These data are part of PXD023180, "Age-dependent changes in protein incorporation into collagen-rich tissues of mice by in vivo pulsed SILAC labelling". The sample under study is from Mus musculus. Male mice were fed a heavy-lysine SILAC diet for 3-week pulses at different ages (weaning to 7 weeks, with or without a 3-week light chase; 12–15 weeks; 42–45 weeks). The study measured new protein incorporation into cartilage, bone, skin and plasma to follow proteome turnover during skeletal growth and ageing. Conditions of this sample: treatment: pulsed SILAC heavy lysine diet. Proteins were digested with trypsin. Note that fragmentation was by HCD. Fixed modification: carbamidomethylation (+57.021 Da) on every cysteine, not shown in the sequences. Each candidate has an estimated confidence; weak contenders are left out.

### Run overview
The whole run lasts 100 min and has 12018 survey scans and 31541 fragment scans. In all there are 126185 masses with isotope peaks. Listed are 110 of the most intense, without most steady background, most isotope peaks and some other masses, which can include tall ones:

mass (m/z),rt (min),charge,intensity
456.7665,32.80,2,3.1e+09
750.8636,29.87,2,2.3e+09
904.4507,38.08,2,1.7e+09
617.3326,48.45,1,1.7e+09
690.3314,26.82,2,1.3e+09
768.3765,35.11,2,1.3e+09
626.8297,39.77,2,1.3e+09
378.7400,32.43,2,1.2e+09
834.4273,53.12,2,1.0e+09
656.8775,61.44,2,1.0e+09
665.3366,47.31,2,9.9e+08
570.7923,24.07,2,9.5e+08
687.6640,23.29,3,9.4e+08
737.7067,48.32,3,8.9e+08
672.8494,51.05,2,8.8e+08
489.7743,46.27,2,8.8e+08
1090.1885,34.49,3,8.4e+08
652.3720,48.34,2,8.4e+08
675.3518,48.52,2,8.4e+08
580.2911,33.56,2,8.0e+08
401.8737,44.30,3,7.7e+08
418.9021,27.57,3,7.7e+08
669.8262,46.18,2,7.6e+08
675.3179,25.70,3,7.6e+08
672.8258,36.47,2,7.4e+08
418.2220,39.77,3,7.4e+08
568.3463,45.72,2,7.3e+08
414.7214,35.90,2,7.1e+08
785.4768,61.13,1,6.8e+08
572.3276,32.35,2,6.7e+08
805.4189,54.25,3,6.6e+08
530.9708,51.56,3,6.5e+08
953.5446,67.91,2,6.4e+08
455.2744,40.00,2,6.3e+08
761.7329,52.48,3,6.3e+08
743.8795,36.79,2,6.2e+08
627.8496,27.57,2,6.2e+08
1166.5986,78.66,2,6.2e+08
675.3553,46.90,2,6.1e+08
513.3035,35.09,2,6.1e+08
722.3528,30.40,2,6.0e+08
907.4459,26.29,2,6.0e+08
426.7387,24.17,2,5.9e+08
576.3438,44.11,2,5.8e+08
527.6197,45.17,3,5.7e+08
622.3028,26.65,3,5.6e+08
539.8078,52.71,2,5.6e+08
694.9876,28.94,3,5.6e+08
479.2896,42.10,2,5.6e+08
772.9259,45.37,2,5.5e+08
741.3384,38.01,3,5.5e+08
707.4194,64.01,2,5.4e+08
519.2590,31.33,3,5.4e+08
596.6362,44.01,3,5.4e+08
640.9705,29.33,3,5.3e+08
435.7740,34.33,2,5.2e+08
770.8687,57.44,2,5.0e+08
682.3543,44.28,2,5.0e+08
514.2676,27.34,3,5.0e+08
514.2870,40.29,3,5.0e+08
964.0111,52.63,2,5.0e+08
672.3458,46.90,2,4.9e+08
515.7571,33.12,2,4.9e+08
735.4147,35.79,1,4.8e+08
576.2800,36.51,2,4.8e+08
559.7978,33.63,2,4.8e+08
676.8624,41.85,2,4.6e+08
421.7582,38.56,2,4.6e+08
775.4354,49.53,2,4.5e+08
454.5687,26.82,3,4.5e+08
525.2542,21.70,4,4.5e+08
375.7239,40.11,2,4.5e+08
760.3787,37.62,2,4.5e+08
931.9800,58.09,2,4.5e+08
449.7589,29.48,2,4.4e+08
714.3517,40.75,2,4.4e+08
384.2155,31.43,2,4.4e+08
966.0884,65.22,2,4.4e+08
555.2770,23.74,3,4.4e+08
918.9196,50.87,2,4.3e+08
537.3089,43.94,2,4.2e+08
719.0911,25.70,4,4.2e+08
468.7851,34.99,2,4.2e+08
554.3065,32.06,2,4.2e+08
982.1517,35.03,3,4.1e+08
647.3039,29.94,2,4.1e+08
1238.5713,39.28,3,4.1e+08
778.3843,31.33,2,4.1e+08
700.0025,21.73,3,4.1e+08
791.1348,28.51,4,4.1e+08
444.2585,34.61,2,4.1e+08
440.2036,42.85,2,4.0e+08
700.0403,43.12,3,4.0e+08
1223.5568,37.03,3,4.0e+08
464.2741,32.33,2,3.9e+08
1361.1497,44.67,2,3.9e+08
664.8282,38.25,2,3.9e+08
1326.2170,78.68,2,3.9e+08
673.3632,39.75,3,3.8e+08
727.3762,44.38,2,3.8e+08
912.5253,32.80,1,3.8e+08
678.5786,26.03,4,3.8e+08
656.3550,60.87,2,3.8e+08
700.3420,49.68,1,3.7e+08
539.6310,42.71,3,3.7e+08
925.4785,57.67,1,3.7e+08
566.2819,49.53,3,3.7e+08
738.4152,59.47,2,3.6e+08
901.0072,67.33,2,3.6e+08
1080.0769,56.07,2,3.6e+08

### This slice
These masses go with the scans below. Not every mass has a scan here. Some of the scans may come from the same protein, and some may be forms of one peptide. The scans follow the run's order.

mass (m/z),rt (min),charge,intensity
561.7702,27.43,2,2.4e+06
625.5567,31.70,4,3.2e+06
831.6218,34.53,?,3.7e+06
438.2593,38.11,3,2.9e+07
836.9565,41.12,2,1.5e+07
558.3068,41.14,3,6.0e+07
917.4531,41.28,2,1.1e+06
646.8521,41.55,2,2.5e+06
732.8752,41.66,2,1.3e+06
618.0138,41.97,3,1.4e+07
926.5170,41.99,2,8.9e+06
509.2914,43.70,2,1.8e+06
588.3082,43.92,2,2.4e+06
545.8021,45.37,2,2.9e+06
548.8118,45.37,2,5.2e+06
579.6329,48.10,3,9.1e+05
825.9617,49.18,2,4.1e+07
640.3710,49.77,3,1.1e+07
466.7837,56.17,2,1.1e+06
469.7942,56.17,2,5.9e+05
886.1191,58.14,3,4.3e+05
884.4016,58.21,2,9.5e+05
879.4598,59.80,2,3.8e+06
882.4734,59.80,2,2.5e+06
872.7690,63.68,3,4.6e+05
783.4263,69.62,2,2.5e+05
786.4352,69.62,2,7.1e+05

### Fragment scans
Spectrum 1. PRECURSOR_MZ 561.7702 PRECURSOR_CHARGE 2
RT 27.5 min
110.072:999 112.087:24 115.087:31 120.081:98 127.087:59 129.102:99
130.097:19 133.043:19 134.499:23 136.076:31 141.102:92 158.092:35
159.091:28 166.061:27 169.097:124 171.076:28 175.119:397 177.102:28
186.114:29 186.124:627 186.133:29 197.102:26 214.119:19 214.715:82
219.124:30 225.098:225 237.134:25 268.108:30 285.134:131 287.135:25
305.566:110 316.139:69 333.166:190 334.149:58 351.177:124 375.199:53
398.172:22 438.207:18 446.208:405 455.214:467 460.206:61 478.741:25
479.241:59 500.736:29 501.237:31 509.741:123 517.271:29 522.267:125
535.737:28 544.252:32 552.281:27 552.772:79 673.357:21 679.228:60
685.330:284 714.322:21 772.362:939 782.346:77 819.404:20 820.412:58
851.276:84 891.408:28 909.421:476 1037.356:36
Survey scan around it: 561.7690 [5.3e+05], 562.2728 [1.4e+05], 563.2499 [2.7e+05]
Assignment: NVHSYFAER
Estimated confidence: 99%
Assigned peaks: 110.072 -> Imm-H, 112.087 -> Imm-R-NH3, 120.081 -> Imm-F, 136.076 -> Imm-Y, 158.092 -> y1-NH3, 175.119 -> y1, 186.124 -> a2, 197.102 -> internal HS-CO, 214.119 -> b2, 225.098 -> internal HS, 237.134 -> internal VH, 287.135 -> y2-NH3, 333.166 -> b3-H2O, 334.149 -> b3-NH3, 351.177 -> b3, 375.199 -> y3, 398.172 -> internal SYF, 438.207 -> b4, 446.208 -> y7-H2O^2, 455.214 -> y7^2, 522.267 -> y4, 685.330 -> y5, 772.362 -> y6, 891.408 -> y7-H2O, 909.421 -> y7

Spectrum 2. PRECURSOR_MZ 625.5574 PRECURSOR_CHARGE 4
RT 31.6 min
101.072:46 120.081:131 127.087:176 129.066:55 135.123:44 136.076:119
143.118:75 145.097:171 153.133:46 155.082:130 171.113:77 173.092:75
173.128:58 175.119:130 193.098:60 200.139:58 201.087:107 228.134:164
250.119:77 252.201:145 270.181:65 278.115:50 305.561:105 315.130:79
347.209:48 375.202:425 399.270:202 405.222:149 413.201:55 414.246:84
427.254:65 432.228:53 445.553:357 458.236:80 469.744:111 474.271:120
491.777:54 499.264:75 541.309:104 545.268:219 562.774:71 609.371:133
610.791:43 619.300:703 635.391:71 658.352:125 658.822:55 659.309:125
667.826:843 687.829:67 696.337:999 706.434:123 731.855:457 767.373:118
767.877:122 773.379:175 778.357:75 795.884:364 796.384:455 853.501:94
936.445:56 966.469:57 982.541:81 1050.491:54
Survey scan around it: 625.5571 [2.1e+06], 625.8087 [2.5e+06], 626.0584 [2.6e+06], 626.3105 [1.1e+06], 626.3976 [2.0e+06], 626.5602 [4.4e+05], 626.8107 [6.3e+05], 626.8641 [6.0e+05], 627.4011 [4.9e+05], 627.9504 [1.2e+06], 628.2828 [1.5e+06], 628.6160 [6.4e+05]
Assignment: GYKGM[+15.9949]VGSIGAAGPP[+15.9949]GEEGPRGPP[+15.9949]GR
Estimated confidence: 70%
Assigned peaks: 101.072 -> internal GA-CO, 127.087 -> internal GP-CO, 129.066 -> internal GA, 136.076 -> Imm-Y, 143.118 -> internal IG-CO, 155.082 -> internal GP, 171.113 -> internal IG, 175.119 -> y1, 193.098 -> a2, 405.222 -> y8^2, 413.201 -> y12^3, 432.228 -> internal KGM[+15.9949]V, 445.553 -> y13^3, 469.744 -> y9^2, 499.264 -> y5, 562.774 -> y11^2, 610.791 -> y12-NH3^2, 619.300 -> y12^2, 658.822 -> y13-H2O^2, 659.309 -> y13-NH3^2, 667.826 -> y13^2, 687.829 -> y14-NH3^2, 696.337 -> y14^2, 731.855 -> y15^2, 767.373 -> y16^2, 767.877 -> y16^2 13C, 778.357 -> b8-H2O, 795.884 -> y17^2, 796.384 -> y17^2 13C, 966.469 -> b10, 1050.491 -> y10-NH3

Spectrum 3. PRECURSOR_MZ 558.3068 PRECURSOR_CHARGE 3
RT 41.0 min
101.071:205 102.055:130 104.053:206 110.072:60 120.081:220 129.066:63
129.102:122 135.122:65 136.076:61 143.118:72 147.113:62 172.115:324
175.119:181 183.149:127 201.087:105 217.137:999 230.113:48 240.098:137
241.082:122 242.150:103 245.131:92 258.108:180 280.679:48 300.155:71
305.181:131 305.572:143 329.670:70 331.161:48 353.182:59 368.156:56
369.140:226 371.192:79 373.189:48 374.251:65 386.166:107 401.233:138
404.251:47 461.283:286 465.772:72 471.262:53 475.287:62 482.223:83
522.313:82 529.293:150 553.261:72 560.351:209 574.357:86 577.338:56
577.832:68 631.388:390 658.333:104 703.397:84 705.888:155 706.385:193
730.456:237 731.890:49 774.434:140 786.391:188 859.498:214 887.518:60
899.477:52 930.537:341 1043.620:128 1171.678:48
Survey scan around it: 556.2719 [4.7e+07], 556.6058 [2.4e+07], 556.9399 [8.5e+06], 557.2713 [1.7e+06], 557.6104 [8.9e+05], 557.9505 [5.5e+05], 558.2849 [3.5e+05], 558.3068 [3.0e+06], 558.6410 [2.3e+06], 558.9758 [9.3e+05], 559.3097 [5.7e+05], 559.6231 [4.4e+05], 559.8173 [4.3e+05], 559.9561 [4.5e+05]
Assignment: MIQEQLAEVAVSAKR
Estimated confidence: 99%
Assigned peaks: 101.071 -> Imm-Q, 102.055 -> Imm-E, 104.053 -> Imm-M, 175.119 -> y1, 201.087 -> internal AE, 217.137 -> a2, 230.113 -> internal QE-CO, 240.098 -> internal QE-H2O, 242.150 -> internal IQ, 245.131 -> b2, 258.108 -> internal QE, 280.679 -> y5^2, 300.155 -> internal AEV, 353.182 -> internal IQE-H2O, 368.156 -> internal QEQ-H2O, 371.192 -> internal IQE, 373.189 -> b3, 374.251 -> y3, 386.166 -> internal QEQ, 461.283 -> y4, 465.772 -> y9^2, 522.313 -> y10^2, 560.351 -> y5, 577.338 -> y11-H2O^2, 577.832 -> y11-NH3^2, 631.388 -> y6, 705.888 -> y13-H2O^2, 706.385 -> y13-NH3^2, 730.456 -> y7, 859.498 -> y8, 930.537 -> y9, 1043.620 -> y10, 1171.678 -> y11

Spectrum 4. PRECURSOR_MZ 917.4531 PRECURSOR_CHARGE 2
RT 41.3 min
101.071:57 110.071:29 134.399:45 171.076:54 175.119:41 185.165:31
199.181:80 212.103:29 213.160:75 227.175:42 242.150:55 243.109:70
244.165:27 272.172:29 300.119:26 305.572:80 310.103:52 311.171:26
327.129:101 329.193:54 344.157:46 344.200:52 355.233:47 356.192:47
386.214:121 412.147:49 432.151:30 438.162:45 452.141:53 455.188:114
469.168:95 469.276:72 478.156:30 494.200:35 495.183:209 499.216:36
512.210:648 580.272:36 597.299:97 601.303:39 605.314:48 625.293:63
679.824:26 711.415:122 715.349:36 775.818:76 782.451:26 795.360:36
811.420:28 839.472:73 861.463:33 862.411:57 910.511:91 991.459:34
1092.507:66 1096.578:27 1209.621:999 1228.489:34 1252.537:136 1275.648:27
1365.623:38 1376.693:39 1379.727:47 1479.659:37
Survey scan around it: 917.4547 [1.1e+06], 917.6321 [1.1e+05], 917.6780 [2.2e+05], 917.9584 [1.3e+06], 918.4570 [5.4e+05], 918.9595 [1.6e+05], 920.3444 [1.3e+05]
Assignment: IIQNICTEFNSQPRN
Estimated confidence: 99%
Assigned peaks: 101.071 -> Imm-Q, 199.181 -> a2, 227.175 -> b2, 355.233 -> b3, 386.214 -> y3, 469.276 -> b4, 601.303 -> y5, 715.349 -> y6, 795.360 -> y13-H2O^2, 862.411 -> y7, 991.459 -> y8, 1092.507 -> y9, 1252.537 -> y10, 1365.623 -> y11, 1479.659 -> y12

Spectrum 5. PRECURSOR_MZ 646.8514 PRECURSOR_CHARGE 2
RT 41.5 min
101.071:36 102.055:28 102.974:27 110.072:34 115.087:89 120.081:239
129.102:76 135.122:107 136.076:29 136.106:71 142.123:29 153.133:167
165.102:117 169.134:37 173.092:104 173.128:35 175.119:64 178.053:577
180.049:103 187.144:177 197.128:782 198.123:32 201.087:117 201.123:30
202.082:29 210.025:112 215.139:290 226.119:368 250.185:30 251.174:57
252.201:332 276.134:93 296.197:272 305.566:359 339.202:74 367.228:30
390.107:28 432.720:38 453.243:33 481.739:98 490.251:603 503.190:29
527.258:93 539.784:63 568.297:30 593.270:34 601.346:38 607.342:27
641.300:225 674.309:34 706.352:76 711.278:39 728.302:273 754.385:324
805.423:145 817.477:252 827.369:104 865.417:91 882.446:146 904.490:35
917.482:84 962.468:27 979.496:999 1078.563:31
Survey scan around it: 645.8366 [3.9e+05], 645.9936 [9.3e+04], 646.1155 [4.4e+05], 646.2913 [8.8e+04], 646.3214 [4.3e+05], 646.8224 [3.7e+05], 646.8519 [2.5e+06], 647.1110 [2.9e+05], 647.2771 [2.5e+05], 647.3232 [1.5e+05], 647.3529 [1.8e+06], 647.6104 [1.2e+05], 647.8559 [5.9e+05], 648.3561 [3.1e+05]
Assignment: LTVPQINCDVK[+6.0201]
Estimated confidence: 99%
Assigned peaks: 101.071 -> Imm-Q, 135.122 -> y1-H2O, 136.106 -> y1-NH3, 153.133 -> y1, 173.128 -> internal TV-CO, 187.144 -> a2, 197.128 -> b2-H2O, 198.123 -> internal PQ-CO, 201.123 -> internal TV, 215.139 -> b2, 226.119 -> internal PQ, 252.201 -> y2, 296.197 -> b3-H2O, 339.202 -> internal PQI, 367.228 -> y3, 390.107 -> internal NCD, 432.720 -> y7-H2O^2, 453.243 -> internal PQIN, 481.739 -> y8-NH3^2, 490.251 -> y8^2, 503.190 -> internal INCD, 527.258 -> y4, 539.784 -> y9^2, 641.300 -> y5, 728.302 -> internal PQINCD, 754.385 -> y6, 865.417 -> y7-NH3, 882.446 -> y7, 962.468 -> y8-NH3, 979.496 -> y8, 1078.563 -> y9

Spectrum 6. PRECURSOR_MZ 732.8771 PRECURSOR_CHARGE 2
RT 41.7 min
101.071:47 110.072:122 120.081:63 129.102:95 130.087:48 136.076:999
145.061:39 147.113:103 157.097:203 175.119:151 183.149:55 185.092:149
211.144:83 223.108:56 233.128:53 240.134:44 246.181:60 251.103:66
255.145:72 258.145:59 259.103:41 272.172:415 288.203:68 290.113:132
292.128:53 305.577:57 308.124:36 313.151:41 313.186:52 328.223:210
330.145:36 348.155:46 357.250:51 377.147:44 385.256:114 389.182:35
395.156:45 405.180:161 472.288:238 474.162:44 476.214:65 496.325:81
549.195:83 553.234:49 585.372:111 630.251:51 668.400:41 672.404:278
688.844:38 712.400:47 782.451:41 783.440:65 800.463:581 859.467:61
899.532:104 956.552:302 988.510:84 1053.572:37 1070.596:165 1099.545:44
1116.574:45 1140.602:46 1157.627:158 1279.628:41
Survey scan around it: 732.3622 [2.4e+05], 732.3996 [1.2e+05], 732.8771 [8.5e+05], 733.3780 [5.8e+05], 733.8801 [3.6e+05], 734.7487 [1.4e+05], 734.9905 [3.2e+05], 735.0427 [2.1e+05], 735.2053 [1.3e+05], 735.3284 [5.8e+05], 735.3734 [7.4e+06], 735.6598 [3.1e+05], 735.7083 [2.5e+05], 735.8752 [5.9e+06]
Assignment: GSYSNGVQSLSLPR
Estimated confidence: 99%
Assigned peaks: 101.071 -> Imm-Q, 129.102 -> internal GV-CO, 136.076 -> Imm-Y, 145.061 -> b2, 157.097 -> internal GV, 175.119 -> y1, 183.149 -> internal LP-CO, 211.144 -> internal LP, 223.108 -> internal SY-CO, 251.103 -> internal SY, 255.145 -> y2-NH3, 259.103 -> internal SNG, 272.172 -> y2, 290.113 -> b3-H2O, 308.124 -> b3, 377.147 -> b4-H2O, 385.256 -> y3, 395.156 -> b4, 472.288 -> y4, 549.195 -> b6-NH3, 585.372 -> y5, 672.404 -> y6, 782.451 -> y7-H2O, 783.440 -> y7-NH3, 800.463 -> y7, 899.532 -> y8, 956.552 -> y9, 1053.572 -> y10-NH3, 1070.596 -> y10, 1140.602 -> y11-NH3, 1157.627 -> y11

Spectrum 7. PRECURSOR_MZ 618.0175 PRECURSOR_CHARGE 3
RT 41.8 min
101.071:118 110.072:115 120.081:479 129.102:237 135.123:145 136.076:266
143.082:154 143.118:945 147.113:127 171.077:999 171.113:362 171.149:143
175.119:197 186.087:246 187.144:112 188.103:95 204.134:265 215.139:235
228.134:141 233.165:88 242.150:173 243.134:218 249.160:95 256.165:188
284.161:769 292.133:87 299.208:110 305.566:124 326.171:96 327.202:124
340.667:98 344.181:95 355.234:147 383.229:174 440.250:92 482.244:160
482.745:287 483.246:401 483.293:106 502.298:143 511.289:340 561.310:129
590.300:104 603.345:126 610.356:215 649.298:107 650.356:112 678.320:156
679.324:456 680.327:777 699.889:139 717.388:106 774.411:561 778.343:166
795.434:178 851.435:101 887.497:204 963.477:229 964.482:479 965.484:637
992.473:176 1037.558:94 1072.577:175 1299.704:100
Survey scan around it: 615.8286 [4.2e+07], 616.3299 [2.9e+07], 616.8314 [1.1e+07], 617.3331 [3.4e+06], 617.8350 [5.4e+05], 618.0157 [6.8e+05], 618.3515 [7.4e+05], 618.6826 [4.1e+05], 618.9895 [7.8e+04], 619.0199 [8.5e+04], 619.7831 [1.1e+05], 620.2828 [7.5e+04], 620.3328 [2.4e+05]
Assignment: GIP[+15.9949]GIVGAVGQIGNTGP[+15.9949]KGK
Estimated confidence: 70%
Assigned peaks: 101.071 -> Imm-Q, 129.102 -> y1-H2O, 143.118 -> a2, 147.113 -> y1, 171.113 -> b2, 204.134 -> y2, 228.134 -> internal VGA, 256.165 -> a3, 284.161 -> b3, 327.202 -> internal GIVG, 383.229 -> internal P[+15.9949]GIV, 440.250 -> internal P[+15.9949]GIVG, 502.298 -> y5, 511.289 -> internal P[+15.9949]GIVGA, 561.310 -> y18^3, 603.345 -> y6, 610.356 -> b7, 650.356 -> y14^2, 699.889 -> y15^2, 717.388 -> y7, 774.411 -> y8, 887.497 -> y9, 1072.577 -> y11, 1299.704 -> y14

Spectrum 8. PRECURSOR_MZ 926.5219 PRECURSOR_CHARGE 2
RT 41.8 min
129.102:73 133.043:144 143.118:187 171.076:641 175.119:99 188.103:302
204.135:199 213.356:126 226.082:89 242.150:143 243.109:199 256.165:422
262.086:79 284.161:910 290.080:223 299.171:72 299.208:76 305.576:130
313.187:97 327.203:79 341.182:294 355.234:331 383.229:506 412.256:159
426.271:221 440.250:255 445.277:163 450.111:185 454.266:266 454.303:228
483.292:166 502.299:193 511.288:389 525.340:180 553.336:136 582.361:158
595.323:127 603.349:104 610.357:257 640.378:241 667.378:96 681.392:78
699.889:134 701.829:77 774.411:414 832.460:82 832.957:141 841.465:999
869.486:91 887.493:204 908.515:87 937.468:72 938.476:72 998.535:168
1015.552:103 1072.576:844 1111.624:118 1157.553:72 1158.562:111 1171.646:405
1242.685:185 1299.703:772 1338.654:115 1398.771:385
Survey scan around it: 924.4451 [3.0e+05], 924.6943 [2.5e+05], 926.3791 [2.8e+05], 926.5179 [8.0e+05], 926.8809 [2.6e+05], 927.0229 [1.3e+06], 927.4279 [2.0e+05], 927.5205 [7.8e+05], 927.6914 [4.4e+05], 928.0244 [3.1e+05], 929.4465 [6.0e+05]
Assignment: GIP[+15.9949]GIVGAVGQIGNTGP[+15.9949]KGK
Estimated confidence: 75%
Assigned peaks: 129.102 -> y1-H2O, 143.118 -> a2, 171.076 -> internal P[+15.9949]G, 204.135 -> y2, 242.150 -> internal QI, 256.165 -> a3, 284.161 -> b3, 299.171 -> internal GQI, 313.187 -> a4, 327.203 -> internal GIVG, 341.182 -> b4, 383.229 -> internal P[+15.9949]GIV, 426.271 -> a5, 440.250 -> internal P[+15.9949]GIVG, 445.277 -> y4, 454.266 -> b5, 502.299 -> y5, 511.288 -> internal P[+15.9949]GIVGA, 525.340 -> a6, 553.336 -> b6, 582.361 -> a7, 603.349 -> y6, 610.357 -> b7, 681.392 -> b8, 699.889 -> y15^2, 774.411 -> y8, 832.460 -> y18-H2O^2, 832.957 -> y18-NH3^2, 841.465 -> y18^2, 869.486 -> y9-H2O, 887.493 -> y9, 998.535 -> y10-NH3, 1015.552 -> y10, 1072.576 -> y11, 1171.646 -> y12, 1242.685 -> y13, 1299.703 -> y14, 1398.771 -> y15

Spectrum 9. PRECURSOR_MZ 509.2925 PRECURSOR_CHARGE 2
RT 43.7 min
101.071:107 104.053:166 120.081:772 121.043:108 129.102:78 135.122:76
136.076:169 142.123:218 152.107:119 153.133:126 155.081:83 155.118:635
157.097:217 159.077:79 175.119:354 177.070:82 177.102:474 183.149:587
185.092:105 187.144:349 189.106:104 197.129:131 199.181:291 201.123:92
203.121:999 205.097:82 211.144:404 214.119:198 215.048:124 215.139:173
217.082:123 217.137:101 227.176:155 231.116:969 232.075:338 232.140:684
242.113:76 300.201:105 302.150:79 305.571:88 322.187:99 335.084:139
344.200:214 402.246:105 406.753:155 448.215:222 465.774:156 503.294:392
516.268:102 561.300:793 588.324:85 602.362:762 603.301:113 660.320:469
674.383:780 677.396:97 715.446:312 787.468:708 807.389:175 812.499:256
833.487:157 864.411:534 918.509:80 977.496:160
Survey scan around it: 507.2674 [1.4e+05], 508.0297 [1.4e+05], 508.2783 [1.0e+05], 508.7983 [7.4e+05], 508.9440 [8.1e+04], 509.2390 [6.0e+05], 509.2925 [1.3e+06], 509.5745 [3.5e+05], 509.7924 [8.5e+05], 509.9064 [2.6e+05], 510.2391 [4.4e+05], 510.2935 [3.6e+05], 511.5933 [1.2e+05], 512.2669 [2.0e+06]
Assignment: VMIIITDGR
Estimated confidence: 99%
Assigned peaks: 104.053 -> Imm-M, 175.119 -> y1, 203.121 -> a2, 231.116 -> b2, 232.140 -> y2, 344.200 -> b3, 448.215 -> y4, 561.300 -> y5, 674.383 -> y6, 787.468 -> y7, 918.509 -> y8

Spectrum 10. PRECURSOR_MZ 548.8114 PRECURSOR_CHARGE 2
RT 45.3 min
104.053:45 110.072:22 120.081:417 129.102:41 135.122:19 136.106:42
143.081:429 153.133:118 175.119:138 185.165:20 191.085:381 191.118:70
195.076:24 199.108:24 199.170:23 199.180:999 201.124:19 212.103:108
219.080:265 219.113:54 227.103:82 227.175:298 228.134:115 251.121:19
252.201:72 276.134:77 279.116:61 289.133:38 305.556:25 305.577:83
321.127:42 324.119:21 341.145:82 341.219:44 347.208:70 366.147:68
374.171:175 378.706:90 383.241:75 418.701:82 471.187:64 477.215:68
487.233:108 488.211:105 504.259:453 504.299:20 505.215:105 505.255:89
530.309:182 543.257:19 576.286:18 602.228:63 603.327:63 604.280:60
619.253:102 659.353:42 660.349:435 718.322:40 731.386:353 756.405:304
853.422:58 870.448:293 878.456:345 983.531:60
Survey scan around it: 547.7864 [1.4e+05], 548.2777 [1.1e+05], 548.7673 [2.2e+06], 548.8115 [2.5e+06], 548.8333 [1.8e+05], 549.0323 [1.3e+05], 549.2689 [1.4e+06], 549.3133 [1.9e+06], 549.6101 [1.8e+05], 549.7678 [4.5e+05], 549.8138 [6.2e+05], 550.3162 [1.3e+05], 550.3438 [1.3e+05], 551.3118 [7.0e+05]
Assignment: IINPEFMVK[+6.0201]
Estimated confidence: 99%
Assigned peaks: 104.053 -> Imm-M, 120.081 -> Imm-F, 135.122 -> y1-H2O, 136.106 -> y1-NH3, 153.133 -> y1, 199.180 -> a2, 227.175 -> b2, 252.201 -> y2, 341.145 -> internal NPE, 341.219 -> b3, 374.171 -> internal PEF, 378.706 -> y6^2, 383.241 -> y3, 488.211 -> internal NPEF, 505.215 -> internal PEFM, 530.309 -> y4, 604.280 -> internal PEFMV, 659.353 -> y5, 756.405 -> y6, 853.422 -> y7-NH3, 870.448 -> y7, 983.531 -> y8

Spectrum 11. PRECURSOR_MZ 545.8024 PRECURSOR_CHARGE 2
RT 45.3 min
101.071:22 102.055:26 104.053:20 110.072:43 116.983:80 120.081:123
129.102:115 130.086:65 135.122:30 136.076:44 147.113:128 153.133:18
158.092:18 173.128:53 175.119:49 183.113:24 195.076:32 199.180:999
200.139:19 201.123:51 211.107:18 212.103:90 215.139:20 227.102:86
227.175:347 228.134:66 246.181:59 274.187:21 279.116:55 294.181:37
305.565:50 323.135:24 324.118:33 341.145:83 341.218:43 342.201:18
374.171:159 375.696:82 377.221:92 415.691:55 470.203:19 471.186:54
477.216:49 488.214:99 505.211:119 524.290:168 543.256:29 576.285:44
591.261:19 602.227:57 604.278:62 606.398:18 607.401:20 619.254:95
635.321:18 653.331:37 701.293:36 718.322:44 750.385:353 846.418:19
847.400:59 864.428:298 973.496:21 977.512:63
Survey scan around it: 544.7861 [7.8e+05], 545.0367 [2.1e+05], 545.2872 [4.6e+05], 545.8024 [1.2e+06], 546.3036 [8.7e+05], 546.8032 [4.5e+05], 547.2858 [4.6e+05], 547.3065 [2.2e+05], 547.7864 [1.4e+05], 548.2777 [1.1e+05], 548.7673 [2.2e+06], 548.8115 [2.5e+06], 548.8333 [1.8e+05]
Against scan 10, this peptide measures about 6.02 Da lighter. Shared peaks include scan 10's b2 and b3. Moved by the same mass: that scan's y1 to 147.113, y2 to 246.181, y3 to 377.221, y4 to 524.290, y5 to 653.331.
Assignment: IINPEFMVK
Estimated confidence: 99%
Assigned peaks: 102.055 -> Imm-E, 104.053 -> Imm-M, 120.081 -> Imm-F, 129.102 -> y1-H2O, 130.086 -> y1-NH3, 147.113 -> y1, 199.180 -> a2, 200.139 -> internal IN-CO, 212.103 -> internal NP, 227.102 -> internal PE, 227.175 -> b2, 228.134 -> internal IN, 246.181 -> y2, 279.116 -> internal FM, 323.135 -> internal NPE-H2O, 341.145 -> internal NPE, 341.218 -> b3, 374.171 -> internal PEF, 375.696 -> y6^2, 377.221 -> y3, 488.214 -> internal NPEF, 505.211 -> internal PEFM, 524.290 -> y4, 604.278 -> internal PEFMV, 635.321 -> y5-H2O, 653.331 -> y5, 750.385 -> y6, 846.418 -> y7-H2O, 847.400 -> y7-NH3, 864.428 -> y7, 977.512 -> y8

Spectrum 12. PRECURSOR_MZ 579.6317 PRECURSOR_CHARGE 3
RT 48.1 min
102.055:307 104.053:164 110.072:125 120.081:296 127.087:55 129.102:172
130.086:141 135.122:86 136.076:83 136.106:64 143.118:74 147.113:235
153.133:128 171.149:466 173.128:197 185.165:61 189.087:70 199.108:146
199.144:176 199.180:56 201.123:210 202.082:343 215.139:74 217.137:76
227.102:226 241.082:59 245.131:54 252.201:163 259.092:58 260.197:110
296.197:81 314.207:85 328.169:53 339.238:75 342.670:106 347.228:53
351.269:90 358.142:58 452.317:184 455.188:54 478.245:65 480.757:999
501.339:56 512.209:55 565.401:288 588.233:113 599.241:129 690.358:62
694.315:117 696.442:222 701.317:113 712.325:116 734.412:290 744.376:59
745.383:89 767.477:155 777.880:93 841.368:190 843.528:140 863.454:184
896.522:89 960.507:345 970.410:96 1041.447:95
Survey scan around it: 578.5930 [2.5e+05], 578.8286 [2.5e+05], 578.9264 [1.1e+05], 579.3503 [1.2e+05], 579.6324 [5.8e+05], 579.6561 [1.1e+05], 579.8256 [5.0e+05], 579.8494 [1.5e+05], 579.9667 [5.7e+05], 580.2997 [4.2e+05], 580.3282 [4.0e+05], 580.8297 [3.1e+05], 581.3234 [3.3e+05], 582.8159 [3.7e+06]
Assignment: SETHGSLEEAMLTVVK[+6.0201]
Estimated confidence: 99%
Assigned peaks: 102.055 -> Imm-E, 104.053 -> Imm-M, 110.072 -> Imm-H, 135.122 -> y1-H2O, 136.106 -> y1-NH3, 153.133 -> y1, 189.087 -> a2, 252.201 -> y2, 296.197 -> internal LTV-H2O, 314.207 -> internal LTV, 351.269 -> y3, 452.317 -> y4, 455.188 -> b4, 512.209 -> b5, 565.401 -> y5, 599.241 -> b6, 694.315 -> b7-H2O, 696.442 -> y6, 712.325 -> b7, 767.477 -> y7, 841.368 -> b8, 896.522 -> y8, 970.410 -> b9, 1041.447 -> b10

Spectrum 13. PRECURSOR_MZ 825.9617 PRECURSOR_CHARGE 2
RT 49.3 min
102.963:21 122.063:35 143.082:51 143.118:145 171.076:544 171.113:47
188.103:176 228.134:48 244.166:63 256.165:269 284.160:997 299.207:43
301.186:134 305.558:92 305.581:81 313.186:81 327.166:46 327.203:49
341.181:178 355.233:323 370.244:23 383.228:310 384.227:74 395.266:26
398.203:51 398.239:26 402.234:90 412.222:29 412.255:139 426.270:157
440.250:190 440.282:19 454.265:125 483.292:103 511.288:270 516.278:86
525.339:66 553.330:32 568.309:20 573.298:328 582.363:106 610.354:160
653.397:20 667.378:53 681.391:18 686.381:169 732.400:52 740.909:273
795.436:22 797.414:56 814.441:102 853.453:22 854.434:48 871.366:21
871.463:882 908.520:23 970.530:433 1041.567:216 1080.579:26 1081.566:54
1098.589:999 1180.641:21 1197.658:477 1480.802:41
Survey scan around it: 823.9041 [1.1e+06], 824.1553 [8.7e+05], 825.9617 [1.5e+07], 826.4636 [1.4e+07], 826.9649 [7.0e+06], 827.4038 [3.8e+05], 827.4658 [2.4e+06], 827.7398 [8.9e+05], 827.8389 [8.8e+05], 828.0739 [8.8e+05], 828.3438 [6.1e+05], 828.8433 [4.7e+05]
Assignment: GIP[+15.9949]GIVGAVGQIGNTGPK
Estimated confidence: 75%
Assigned peaks: 143.082 -> internal P[+15.9949]G-CO, 143.118 -> a2, 171.076 -> internal P[+15.9949]G, 171.113 -> b2, 228.134 -> internal VGA, 244.166 -> y2, 256.165 -> a3, 284.160 -> b3, 301.186 -> y3, 313.186 -> a4, 327.203 -> internal GIVG, 341.181 -> b4, 383.228 -> internal P[+15.9949]GIV, 384.227 -> y4-H2O, 398.239 -> internal VGQI, 402.234 -> y4, 426.270 -> a5, 440.250 -> internal P[+15.9949]GIVG, 454.265 -> b5, 511.288 -> internal P[+15.9949]GIVGA, 516.278 -> y5, 525.339 -> a6, 553.330 -> b6, 573.298 -> y6, 582.363 -> a7, 610.354 -> b7, 653.397 -> a8, 681.391 -> b8, 686.381 -> y7, 732.400 -> y16-NH3^2, 740.909 -> y16^2, 797.414 -> y8-NH3, 814.441 -> y8, 853.453 -> y9-H2O, 854.434 -> y9-NH3, 871.463 -> y9, 970.530 -> y10, 1041.567 -> y11, 1080.579 -> y12-H2O, 1081.566 -> y12-NH3, 1098.589 -> y12, 1180.641 -> y13-NH3, 1197.658 -> y13, 1480.802 -> y16

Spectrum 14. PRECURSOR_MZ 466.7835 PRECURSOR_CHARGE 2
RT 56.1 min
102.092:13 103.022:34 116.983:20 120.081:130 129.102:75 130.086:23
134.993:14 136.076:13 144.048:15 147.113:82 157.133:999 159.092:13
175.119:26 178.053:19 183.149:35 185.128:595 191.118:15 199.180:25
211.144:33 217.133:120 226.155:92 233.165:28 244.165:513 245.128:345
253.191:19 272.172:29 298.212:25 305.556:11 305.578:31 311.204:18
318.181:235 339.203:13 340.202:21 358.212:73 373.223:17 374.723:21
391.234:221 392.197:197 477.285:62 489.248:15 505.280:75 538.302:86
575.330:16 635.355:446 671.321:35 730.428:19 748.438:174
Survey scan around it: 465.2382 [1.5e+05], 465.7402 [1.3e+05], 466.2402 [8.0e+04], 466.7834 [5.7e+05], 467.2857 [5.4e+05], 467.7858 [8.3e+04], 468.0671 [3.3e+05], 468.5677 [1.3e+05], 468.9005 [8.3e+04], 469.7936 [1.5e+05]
Assignment: AILPFFPK
Estimated confidence: 99%
Assigned peaks: 120.081 -> Imm-F, 129.102 -> y1-H2O, 130.086 -> y1-NH3, 147.113 -> y1, 157.133 -> a2, 183.149 -> internal LP-CO, 185.128 -> b2, 211.144 -> internal LP, 217.133 -> internal PF-CO, 226.155 -> y2-H2O, 244.165 -> y2, 245.128 -> internal PF, 298.212 -> b3, 318.181 -> y5^2, 358.212 -> internal LPF, 373.223 -> y3-H2O, 374.723 -> y6^2, 391.234 -> y3, 392.197 -> internal PFF, 489.248 -> internal PFFP, 505.280 -> internal LPFF, 538.302 -> y4, 635.355 -> y5, 748.438 -> y6

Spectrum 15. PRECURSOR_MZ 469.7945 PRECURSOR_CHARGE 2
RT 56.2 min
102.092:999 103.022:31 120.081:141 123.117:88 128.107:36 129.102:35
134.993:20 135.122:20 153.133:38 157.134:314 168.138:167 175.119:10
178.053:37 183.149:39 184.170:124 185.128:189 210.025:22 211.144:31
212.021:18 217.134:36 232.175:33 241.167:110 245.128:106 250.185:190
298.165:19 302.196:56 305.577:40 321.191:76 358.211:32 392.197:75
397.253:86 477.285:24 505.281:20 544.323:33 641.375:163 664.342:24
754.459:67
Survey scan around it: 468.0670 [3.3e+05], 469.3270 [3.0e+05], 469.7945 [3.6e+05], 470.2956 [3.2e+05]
Against scan 14, the neutral mass is about 6.02 Da heavier. Shared peaks include scan 14's b2. Shifted by that mass: that scan's y1 to 153.133, y2 to 250.185, y3 to 397.253, y4 to 544.323, y5 to 641.375.
Assignment: AILPFFPK[+6.0201]
Estimated confidence: 99%
Assigned peaks: 120.081 -> Imm-F, 135.122 -> y1-H2O, 153.133 -> y1, 157.134 -> a2, 185.128 -> b2, 232.175 -> y2-H2O, 250.185 -> y2, 321.191 -> y5^2, 358.211 -> internal LPF, 392.197 -> internal PFF, 397.253 -> y3, 505.281 -> internal LPFF, 544.323 -> y4, 641.375 -> y5, 754.459 -> y6

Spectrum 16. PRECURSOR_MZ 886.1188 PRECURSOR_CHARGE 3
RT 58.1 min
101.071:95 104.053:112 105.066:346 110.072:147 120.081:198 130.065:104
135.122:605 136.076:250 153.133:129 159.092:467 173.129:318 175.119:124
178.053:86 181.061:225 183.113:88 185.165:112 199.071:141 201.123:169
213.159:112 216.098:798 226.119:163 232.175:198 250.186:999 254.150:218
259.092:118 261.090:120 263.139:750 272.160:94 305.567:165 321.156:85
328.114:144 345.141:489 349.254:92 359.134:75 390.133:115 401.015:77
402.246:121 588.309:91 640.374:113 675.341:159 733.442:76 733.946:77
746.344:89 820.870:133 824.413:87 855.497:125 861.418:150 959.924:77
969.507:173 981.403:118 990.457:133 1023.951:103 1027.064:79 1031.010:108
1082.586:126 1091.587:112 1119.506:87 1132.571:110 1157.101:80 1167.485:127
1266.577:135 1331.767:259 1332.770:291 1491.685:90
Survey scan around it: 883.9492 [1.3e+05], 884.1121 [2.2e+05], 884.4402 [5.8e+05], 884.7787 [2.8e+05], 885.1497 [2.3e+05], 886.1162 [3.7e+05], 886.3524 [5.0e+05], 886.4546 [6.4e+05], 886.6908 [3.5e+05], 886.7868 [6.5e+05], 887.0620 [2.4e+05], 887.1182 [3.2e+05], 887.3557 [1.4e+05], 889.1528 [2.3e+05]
Assignment: SQEMEEVDGWK[+6.0201]PGPVLLDSGFVPK[+6.0201]
Estimated confidence: 90%
Assigned peaks: 101.071 -> Imm-Q, 104.053 -> Imm-M, 120.081 -> Imm-F, 135.122 -> y1-H2O, 153.133 -> y1, 159.092 -> Imm-W, 199.071 -> b2-NH3, 216.098 -> b2, 232.175 -> y2-H2O, 250.186 -> y2, 254.150 -> internal GPV, 328.114 -> b3-NH3, 345.141 -> b3, 349.254 -> y3, 359.134 -> internal DGW, 390.133 -> internal EME, 640.374 -> y6, 733.442 -> y14^2, 733.946 -> y14^2 13C, 1331.767 -> y13, 1332.770 -> y13 13C

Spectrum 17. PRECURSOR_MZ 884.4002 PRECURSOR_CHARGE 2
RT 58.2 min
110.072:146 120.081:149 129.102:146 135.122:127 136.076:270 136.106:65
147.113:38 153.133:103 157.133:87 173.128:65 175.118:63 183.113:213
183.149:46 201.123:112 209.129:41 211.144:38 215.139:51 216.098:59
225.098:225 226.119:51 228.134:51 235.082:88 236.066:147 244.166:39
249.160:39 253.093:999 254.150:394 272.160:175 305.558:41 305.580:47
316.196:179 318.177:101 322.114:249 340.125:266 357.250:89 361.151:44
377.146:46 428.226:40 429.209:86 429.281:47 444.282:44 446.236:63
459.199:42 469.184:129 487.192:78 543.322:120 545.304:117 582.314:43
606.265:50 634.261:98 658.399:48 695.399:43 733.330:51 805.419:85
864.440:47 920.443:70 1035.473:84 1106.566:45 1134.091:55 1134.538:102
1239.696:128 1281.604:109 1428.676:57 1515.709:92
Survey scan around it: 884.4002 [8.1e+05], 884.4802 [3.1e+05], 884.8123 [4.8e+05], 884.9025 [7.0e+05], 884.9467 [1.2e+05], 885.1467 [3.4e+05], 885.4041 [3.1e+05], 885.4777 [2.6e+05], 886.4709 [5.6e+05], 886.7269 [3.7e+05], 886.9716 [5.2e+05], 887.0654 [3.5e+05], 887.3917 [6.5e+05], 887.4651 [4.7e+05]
Assignment: DHSFFVDDFDNLYK[+6.0201]
Estimated confidence: 99%
Assigned peaks: 110.072 -> Imm-H, 120.081 -> Imm-F, 135.122 -> y1-H2O, 136.076 -> Imm-Y, 136.106 -> y1-NH3, 153.133 -> y1, 225.098 -> a2, 228.134 -> internal NL, 235.082 -> b2-H2O, 253.093 -> b2, 316.196 -> y2, 322.114 -> b3-H2O, 340.125 -> b3, 377.146 -> internal FDN, 429.281 -> y3, 459.199 -> a4, 469.184 -> b4-H2O, 487.192 -> b4, 543.322 -> y4, 606.265 -> a5, 634.261 -> b5, 733.330 -> b6, 805.419 -> y6, 920.443 -> y7, 1035.473 -> y8, 1134.538 -> y9, 1281.604 -> y10, 1428.676 -> y11, 1515.709 -> y12

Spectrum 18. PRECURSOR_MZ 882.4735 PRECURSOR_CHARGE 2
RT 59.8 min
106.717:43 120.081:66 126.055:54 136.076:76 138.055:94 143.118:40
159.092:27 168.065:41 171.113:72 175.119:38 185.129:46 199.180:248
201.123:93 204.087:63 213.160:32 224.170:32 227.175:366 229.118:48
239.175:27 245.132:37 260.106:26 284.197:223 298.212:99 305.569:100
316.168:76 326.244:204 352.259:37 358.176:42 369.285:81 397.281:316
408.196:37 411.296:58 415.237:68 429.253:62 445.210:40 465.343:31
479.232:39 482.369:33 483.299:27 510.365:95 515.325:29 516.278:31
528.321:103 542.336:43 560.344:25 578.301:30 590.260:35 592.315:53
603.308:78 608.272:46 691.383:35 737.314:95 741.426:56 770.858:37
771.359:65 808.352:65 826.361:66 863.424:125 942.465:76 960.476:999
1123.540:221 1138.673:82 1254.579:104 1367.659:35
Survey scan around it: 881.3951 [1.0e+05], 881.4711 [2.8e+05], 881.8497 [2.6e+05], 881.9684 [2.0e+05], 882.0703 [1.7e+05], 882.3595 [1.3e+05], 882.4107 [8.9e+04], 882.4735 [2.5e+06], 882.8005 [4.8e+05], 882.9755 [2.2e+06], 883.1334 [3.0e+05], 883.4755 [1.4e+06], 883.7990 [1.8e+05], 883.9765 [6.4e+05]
Assignment: LIVALMYPPYSYEAK[+6.0201]
Estimated confidence: 99%
Assigned peaks: 136.076 -> Imm-Y, 143.118 -> internal VA-CO, 171.113 -> internal VA, 185.129 -> internal AL, 199.180 -> a2, 213.160 -> internal IV, 224.170 -> y2, 227.175 -> b2, 245.132 -> internal LM, 284.197 -> internal IVA, 316.168 -> internal ALM, 326.244 -> b3, 358.176 -> internal YPP, 369.285 -> a4, 397.281 -> b4, 408.196 -> internal LMY, 415.237 -> internal VALM, 445.210 -> internal PPYS, 479.232 -> internal ALMY, 482.369 -> a5, 510.365 -> b5, 516.278 -> y4, 603.308 -> y5, 608.272 -> internal PPYSY, 737.314 -> internal PPYSYE, 863.424 -> y7, 942.465 -> y8-H2O, 960.476 -> y8, 1123.540 -> y9, 1254.579 -> y10, 1367.659 -> y11

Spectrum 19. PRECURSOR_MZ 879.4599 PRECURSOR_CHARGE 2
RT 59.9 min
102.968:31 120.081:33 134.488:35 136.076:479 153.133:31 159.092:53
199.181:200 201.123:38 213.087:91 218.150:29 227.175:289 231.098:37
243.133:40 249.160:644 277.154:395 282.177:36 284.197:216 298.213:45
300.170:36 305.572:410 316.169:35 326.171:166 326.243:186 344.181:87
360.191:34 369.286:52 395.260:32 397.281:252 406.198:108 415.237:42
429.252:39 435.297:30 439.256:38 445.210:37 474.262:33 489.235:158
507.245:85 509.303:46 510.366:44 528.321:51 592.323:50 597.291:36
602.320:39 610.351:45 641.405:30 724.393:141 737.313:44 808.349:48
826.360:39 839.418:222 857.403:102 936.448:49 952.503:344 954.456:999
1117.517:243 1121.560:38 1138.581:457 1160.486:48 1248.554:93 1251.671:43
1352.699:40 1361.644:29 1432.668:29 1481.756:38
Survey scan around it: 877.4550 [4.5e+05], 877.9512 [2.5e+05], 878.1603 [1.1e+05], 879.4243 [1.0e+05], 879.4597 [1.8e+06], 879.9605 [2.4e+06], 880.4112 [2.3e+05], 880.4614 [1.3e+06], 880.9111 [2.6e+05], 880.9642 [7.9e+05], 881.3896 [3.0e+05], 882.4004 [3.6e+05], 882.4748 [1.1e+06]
Compared with scan 18, this peptide measures about 6.03 Da lighter. The peaks in common include that scan's b2, b3, b4 and b5. Shifted by that mass: that scan's y2 to 218.150, y5 to 597.291, y7 to 857.403, y8 to 954.456, y9 to 1117.517.
Assignment: LIVALMYPPYSYEAK
Estimated confidence: 99%
Assigned peaks: 136.076 -> Imm-Y, 199.181 -> a2, 201.123 -> y2-NH3, 218.150 -> y2, 227.175 -> b2, 284.197 -> internal IVA, 316.169 -> internal ALM, 326.243 -> b3, 369.286 -> a4, 397.281 -> b4, 415.237 -> internal VALM, 445.210 -> internal PPYS, 510.366 -> b5, 597.291 -> y5, 641.405 -> b6, 737.313 -> internal PPYSYE, 857.403 -> y7, 936.448 -> y8-H2O, 954.456 -> y8, 1117.517 -> y9, 1248.554 -> y10, 1361.644 -> y11

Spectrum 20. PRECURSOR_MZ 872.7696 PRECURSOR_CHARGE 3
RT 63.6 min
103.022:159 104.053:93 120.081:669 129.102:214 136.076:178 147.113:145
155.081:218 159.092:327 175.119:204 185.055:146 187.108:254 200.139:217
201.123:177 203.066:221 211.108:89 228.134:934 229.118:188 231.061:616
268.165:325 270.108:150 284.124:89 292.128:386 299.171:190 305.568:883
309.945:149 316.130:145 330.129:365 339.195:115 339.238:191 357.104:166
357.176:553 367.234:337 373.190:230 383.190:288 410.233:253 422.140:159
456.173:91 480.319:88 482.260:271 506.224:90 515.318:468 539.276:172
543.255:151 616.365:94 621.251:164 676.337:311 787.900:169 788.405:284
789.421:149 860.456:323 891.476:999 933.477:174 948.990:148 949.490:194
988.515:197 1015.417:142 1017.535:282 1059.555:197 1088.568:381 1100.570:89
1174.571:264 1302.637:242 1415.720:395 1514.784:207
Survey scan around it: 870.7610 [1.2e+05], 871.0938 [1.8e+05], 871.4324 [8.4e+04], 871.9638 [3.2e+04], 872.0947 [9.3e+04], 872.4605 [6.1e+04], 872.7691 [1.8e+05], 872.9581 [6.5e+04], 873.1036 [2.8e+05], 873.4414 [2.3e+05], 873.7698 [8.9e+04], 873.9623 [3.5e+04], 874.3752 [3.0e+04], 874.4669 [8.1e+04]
Assignment: DDVSGFVDPGLVLQDAQALHEAGEK[+6.0201]
Estimated confidence: 99%
Assigned peaks: 120.081 -> Imm-F, 203.066 -> a2, 231.061 -> b2, 268.165 -> internal PGL, 270.108 -> internal DPG, 292.128 -> internal SGF, 330.129 -> b3, 339.195 -> y3, 357.176 -> internal LQD, 367.234 -> internal PGLV, 383.190 -> internal DPGL, 410.233 -> y4, 456.173 -> b5-H2O, 480.319 -> internal PGLVL, 539.276 -> y5, 621.251 -> b6, 676.337 -> y6, 789.421 -> y7, 860.456 -> y8, 891.476 -> y17^2, 948.990 -> y18^2, 949.490 -> y18^2 13C, 988.515 -> y9, 1059.555 -> y10, 1100.570 -> y21^2, 1174.571 -> y11, 1302.637 -> y12, 1415.720 -> y13, 1514.784 -> y14

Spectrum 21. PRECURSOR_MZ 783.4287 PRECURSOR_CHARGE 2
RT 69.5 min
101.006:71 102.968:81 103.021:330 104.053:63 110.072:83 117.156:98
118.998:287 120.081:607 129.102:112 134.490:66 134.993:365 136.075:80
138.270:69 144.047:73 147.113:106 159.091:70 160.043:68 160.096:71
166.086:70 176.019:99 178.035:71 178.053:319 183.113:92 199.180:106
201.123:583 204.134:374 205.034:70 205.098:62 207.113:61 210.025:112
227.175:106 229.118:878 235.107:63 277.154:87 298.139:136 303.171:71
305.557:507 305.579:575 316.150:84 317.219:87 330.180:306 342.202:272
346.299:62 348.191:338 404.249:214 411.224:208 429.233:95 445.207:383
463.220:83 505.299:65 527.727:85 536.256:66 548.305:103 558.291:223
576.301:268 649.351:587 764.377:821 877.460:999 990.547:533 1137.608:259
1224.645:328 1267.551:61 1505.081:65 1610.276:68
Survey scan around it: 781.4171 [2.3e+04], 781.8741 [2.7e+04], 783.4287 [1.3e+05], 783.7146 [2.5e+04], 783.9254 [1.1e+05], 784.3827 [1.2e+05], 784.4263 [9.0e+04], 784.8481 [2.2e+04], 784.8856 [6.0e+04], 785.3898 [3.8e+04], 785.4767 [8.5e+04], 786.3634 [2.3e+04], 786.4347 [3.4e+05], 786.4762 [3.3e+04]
Assignment: IDLSFLIDGSTSIGK
Estimated confidence: 99%
Assigned peaks: 120.081 -> Imm-F, 129.102 -> y1-H2O, 147.113 -> y1, 199.180 -> internal LI-CO, 201.123 -> a2, 204.134 -> y2, 207.113 -> internal SF-CO, 227.175 -> internal LI, 229.118 -> b2, 235.107 -> internal SF, 298.139 -> internal DLS-H2O, 316.150 -> internal DLS, 317.219 -> y3, 330.180 -> internal LSF-H2O, 342.202 -> b3, 348.191 -> internal LSF, 404.249 -> y4, 411.224 -> b4-H2O, 429.233 -> b4, 463.220 -> internal DLSF, 505.299 -> y5, 548.305 -> a5, 558.291 -> b5-H2O, 576.301 -> b5, 649.351 -> y7, 764.377 -> y8, 877.460 -> y9, 990.547 -> y10, 1137.608 -> y11, 1224.645 -> y12

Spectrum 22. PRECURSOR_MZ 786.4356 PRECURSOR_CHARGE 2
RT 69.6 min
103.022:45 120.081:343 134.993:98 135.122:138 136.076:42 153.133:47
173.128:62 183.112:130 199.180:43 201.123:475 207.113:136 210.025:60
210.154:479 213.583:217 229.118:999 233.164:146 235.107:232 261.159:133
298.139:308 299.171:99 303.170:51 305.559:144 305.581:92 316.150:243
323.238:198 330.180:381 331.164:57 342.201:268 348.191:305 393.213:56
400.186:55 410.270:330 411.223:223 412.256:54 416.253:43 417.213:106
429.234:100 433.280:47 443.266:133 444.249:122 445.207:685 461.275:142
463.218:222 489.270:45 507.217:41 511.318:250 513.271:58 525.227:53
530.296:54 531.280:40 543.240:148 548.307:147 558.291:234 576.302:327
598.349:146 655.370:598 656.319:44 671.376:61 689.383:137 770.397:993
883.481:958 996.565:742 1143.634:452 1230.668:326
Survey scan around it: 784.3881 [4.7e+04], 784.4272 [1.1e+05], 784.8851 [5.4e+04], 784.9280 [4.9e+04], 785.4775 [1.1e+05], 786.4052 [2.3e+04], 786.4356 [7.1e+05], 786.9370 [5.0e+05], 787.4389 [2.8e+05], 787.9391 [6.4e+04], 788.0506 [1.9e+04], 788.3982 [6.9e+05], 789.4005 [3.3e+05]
Against scan 21, this peptide measures about 6.01 Da heavier. The peaks in common include that scan's b2, b3, b4 and b5. Shifted by that mass: scan 21's y2 to 210.154, y3 to 323.238, y4 to 410.270, y5 to 511.318, y7 to 655.370.
Assignment: IDLSFLIDGSTSIGK[+6.0201]
Estimated confidence: 99%
Assigned peaks: 120.081 -> Imm-F, 135.122 -> y1-H2O, 153.133 -> y1, 201.123 -> a2, 207.113 -> internal SF-CO, 210.154 -> y2, 229.118 -> b2, 233.164 -> internal FL-CO, 235.107 -> internal SF, 261.159 -> internal FL, 298.139 -> internal DLS-H2O, 316.150 -> internal DLS, 323.238 -> y3, 330.180 -> internal LSF-H2O, 342.201 -> b3, 348.191 -> internal LSF, 410.270 -> y4, 411.223 -> b4-H2O, 429.234 -> b4, 461.275 -> internal LSFL, 463.218 -> internal DLSF, 489.270 -> internal FLID, 511.318 -> y5, 548.307 -> a5, 558.291 -> b5-H2O, 576.302 -> b5, 598.349 -> y6, 655.370 -> y7, 671.376 -> b6-H2O, 689.383 -> b6, 770.397 -> y8, 883.481 -> y9, 996.565 -> y10, 1143.634 -> y11, 1230.668 -> y12

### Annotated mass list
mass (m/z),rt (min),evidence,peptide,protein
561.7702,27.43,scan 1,NVHSYFAER,Anxa8
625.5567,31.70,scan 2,GYKGM[+15.9949]VGSIGAAGPP[+15.9949]GEEGPRGPP[+15.9949]GR (uncertain),"a variant or close relative of Col9a2, if the peptide is right"
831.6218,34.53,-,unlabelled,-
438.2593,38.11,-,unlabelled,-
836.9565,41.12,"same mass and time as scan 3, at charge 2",MIQEQLAEVAVSAKR,Col9a2
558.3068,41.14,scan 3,MIQEQLAEVAVSAKR,Col9a2
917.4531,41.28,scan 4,IIQNICTEFNSQPRN,Vit
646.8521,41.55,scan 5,LTVPQINCDVK[+6.0201],Vit
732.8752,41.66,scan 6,GSYSNGVQSLSLPR,Vit
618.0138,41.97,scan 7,GIP[+15.9949]GIVGAVGQIGNTGP[+15.9949]KGK (uncertain),"Col9a2, if the peptide is right"
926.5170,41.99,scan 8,GIP[+15.9949]GIVGAVGQIGNTGP[+15.9949]KGK (uncertain),"Col9a2, if the peptide is right"
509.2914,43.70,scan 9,VMIIITDGR,Vit
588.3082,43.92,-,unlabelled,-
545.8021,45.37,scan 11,IINPEFMVK,Vit
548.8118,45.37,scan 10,IINPEFMVK[+6.0201],Vit
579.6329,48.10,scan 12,SETHGSLEEAMLTVVK[+6.0201],Anxa8
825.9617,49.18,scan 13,GIP[+15.9949]GIVGAVGQIGNTGPK (uncertain),"Col9a2, if the peptide is right"
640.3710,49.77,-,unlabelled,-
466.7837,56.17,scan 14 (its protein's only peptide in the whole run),AILPFFPK,Ace (rests on one peptide)
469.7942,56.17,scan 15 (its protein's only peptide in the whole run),AILPFFPK[+6.0201],Ace (rests on one peptide)
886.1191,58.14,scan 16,SQEMEEVDGWK[+6.0201]PGPVLLDSGFVPK[+6.0201],Vit
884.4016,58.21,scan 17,DHSFFVDDFDNLYK[+6.0201],Vit
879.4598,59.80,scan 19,LIVALMYPPYSYEAK,Anxa8
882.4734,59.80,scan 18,LIVALMYPPYSYEAK[+6.0201],Anxa8
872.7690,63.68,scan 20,DDVSGFVDPGLVLQDAQALHEAGEK[+6.0201],Anxa8
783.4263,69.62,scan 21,IDLSFLIDGSTSIGK,Vit
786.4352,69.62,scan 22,IDLSFLIDGSTSIGK[+6.0201],Vit

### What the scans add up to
- Scans 1, 12, 18, 19 and 20: 4 peptides of Annexin A8 (Anxa8, O35640). These scans cover residues 86-100, 168-192, 234-249 and 253-261 of its 327 residues.
- Scans 4, 5, 6, 9, 10, 11, 16, 17, 21 and 22: 8 peptides of Vitrin (Vit, Q8VHI5). These scans cover residues 39-49, 53-61, 115-128, 221-244, 264-278, 568-576, 618-631 and 636-650 of its 650 residues.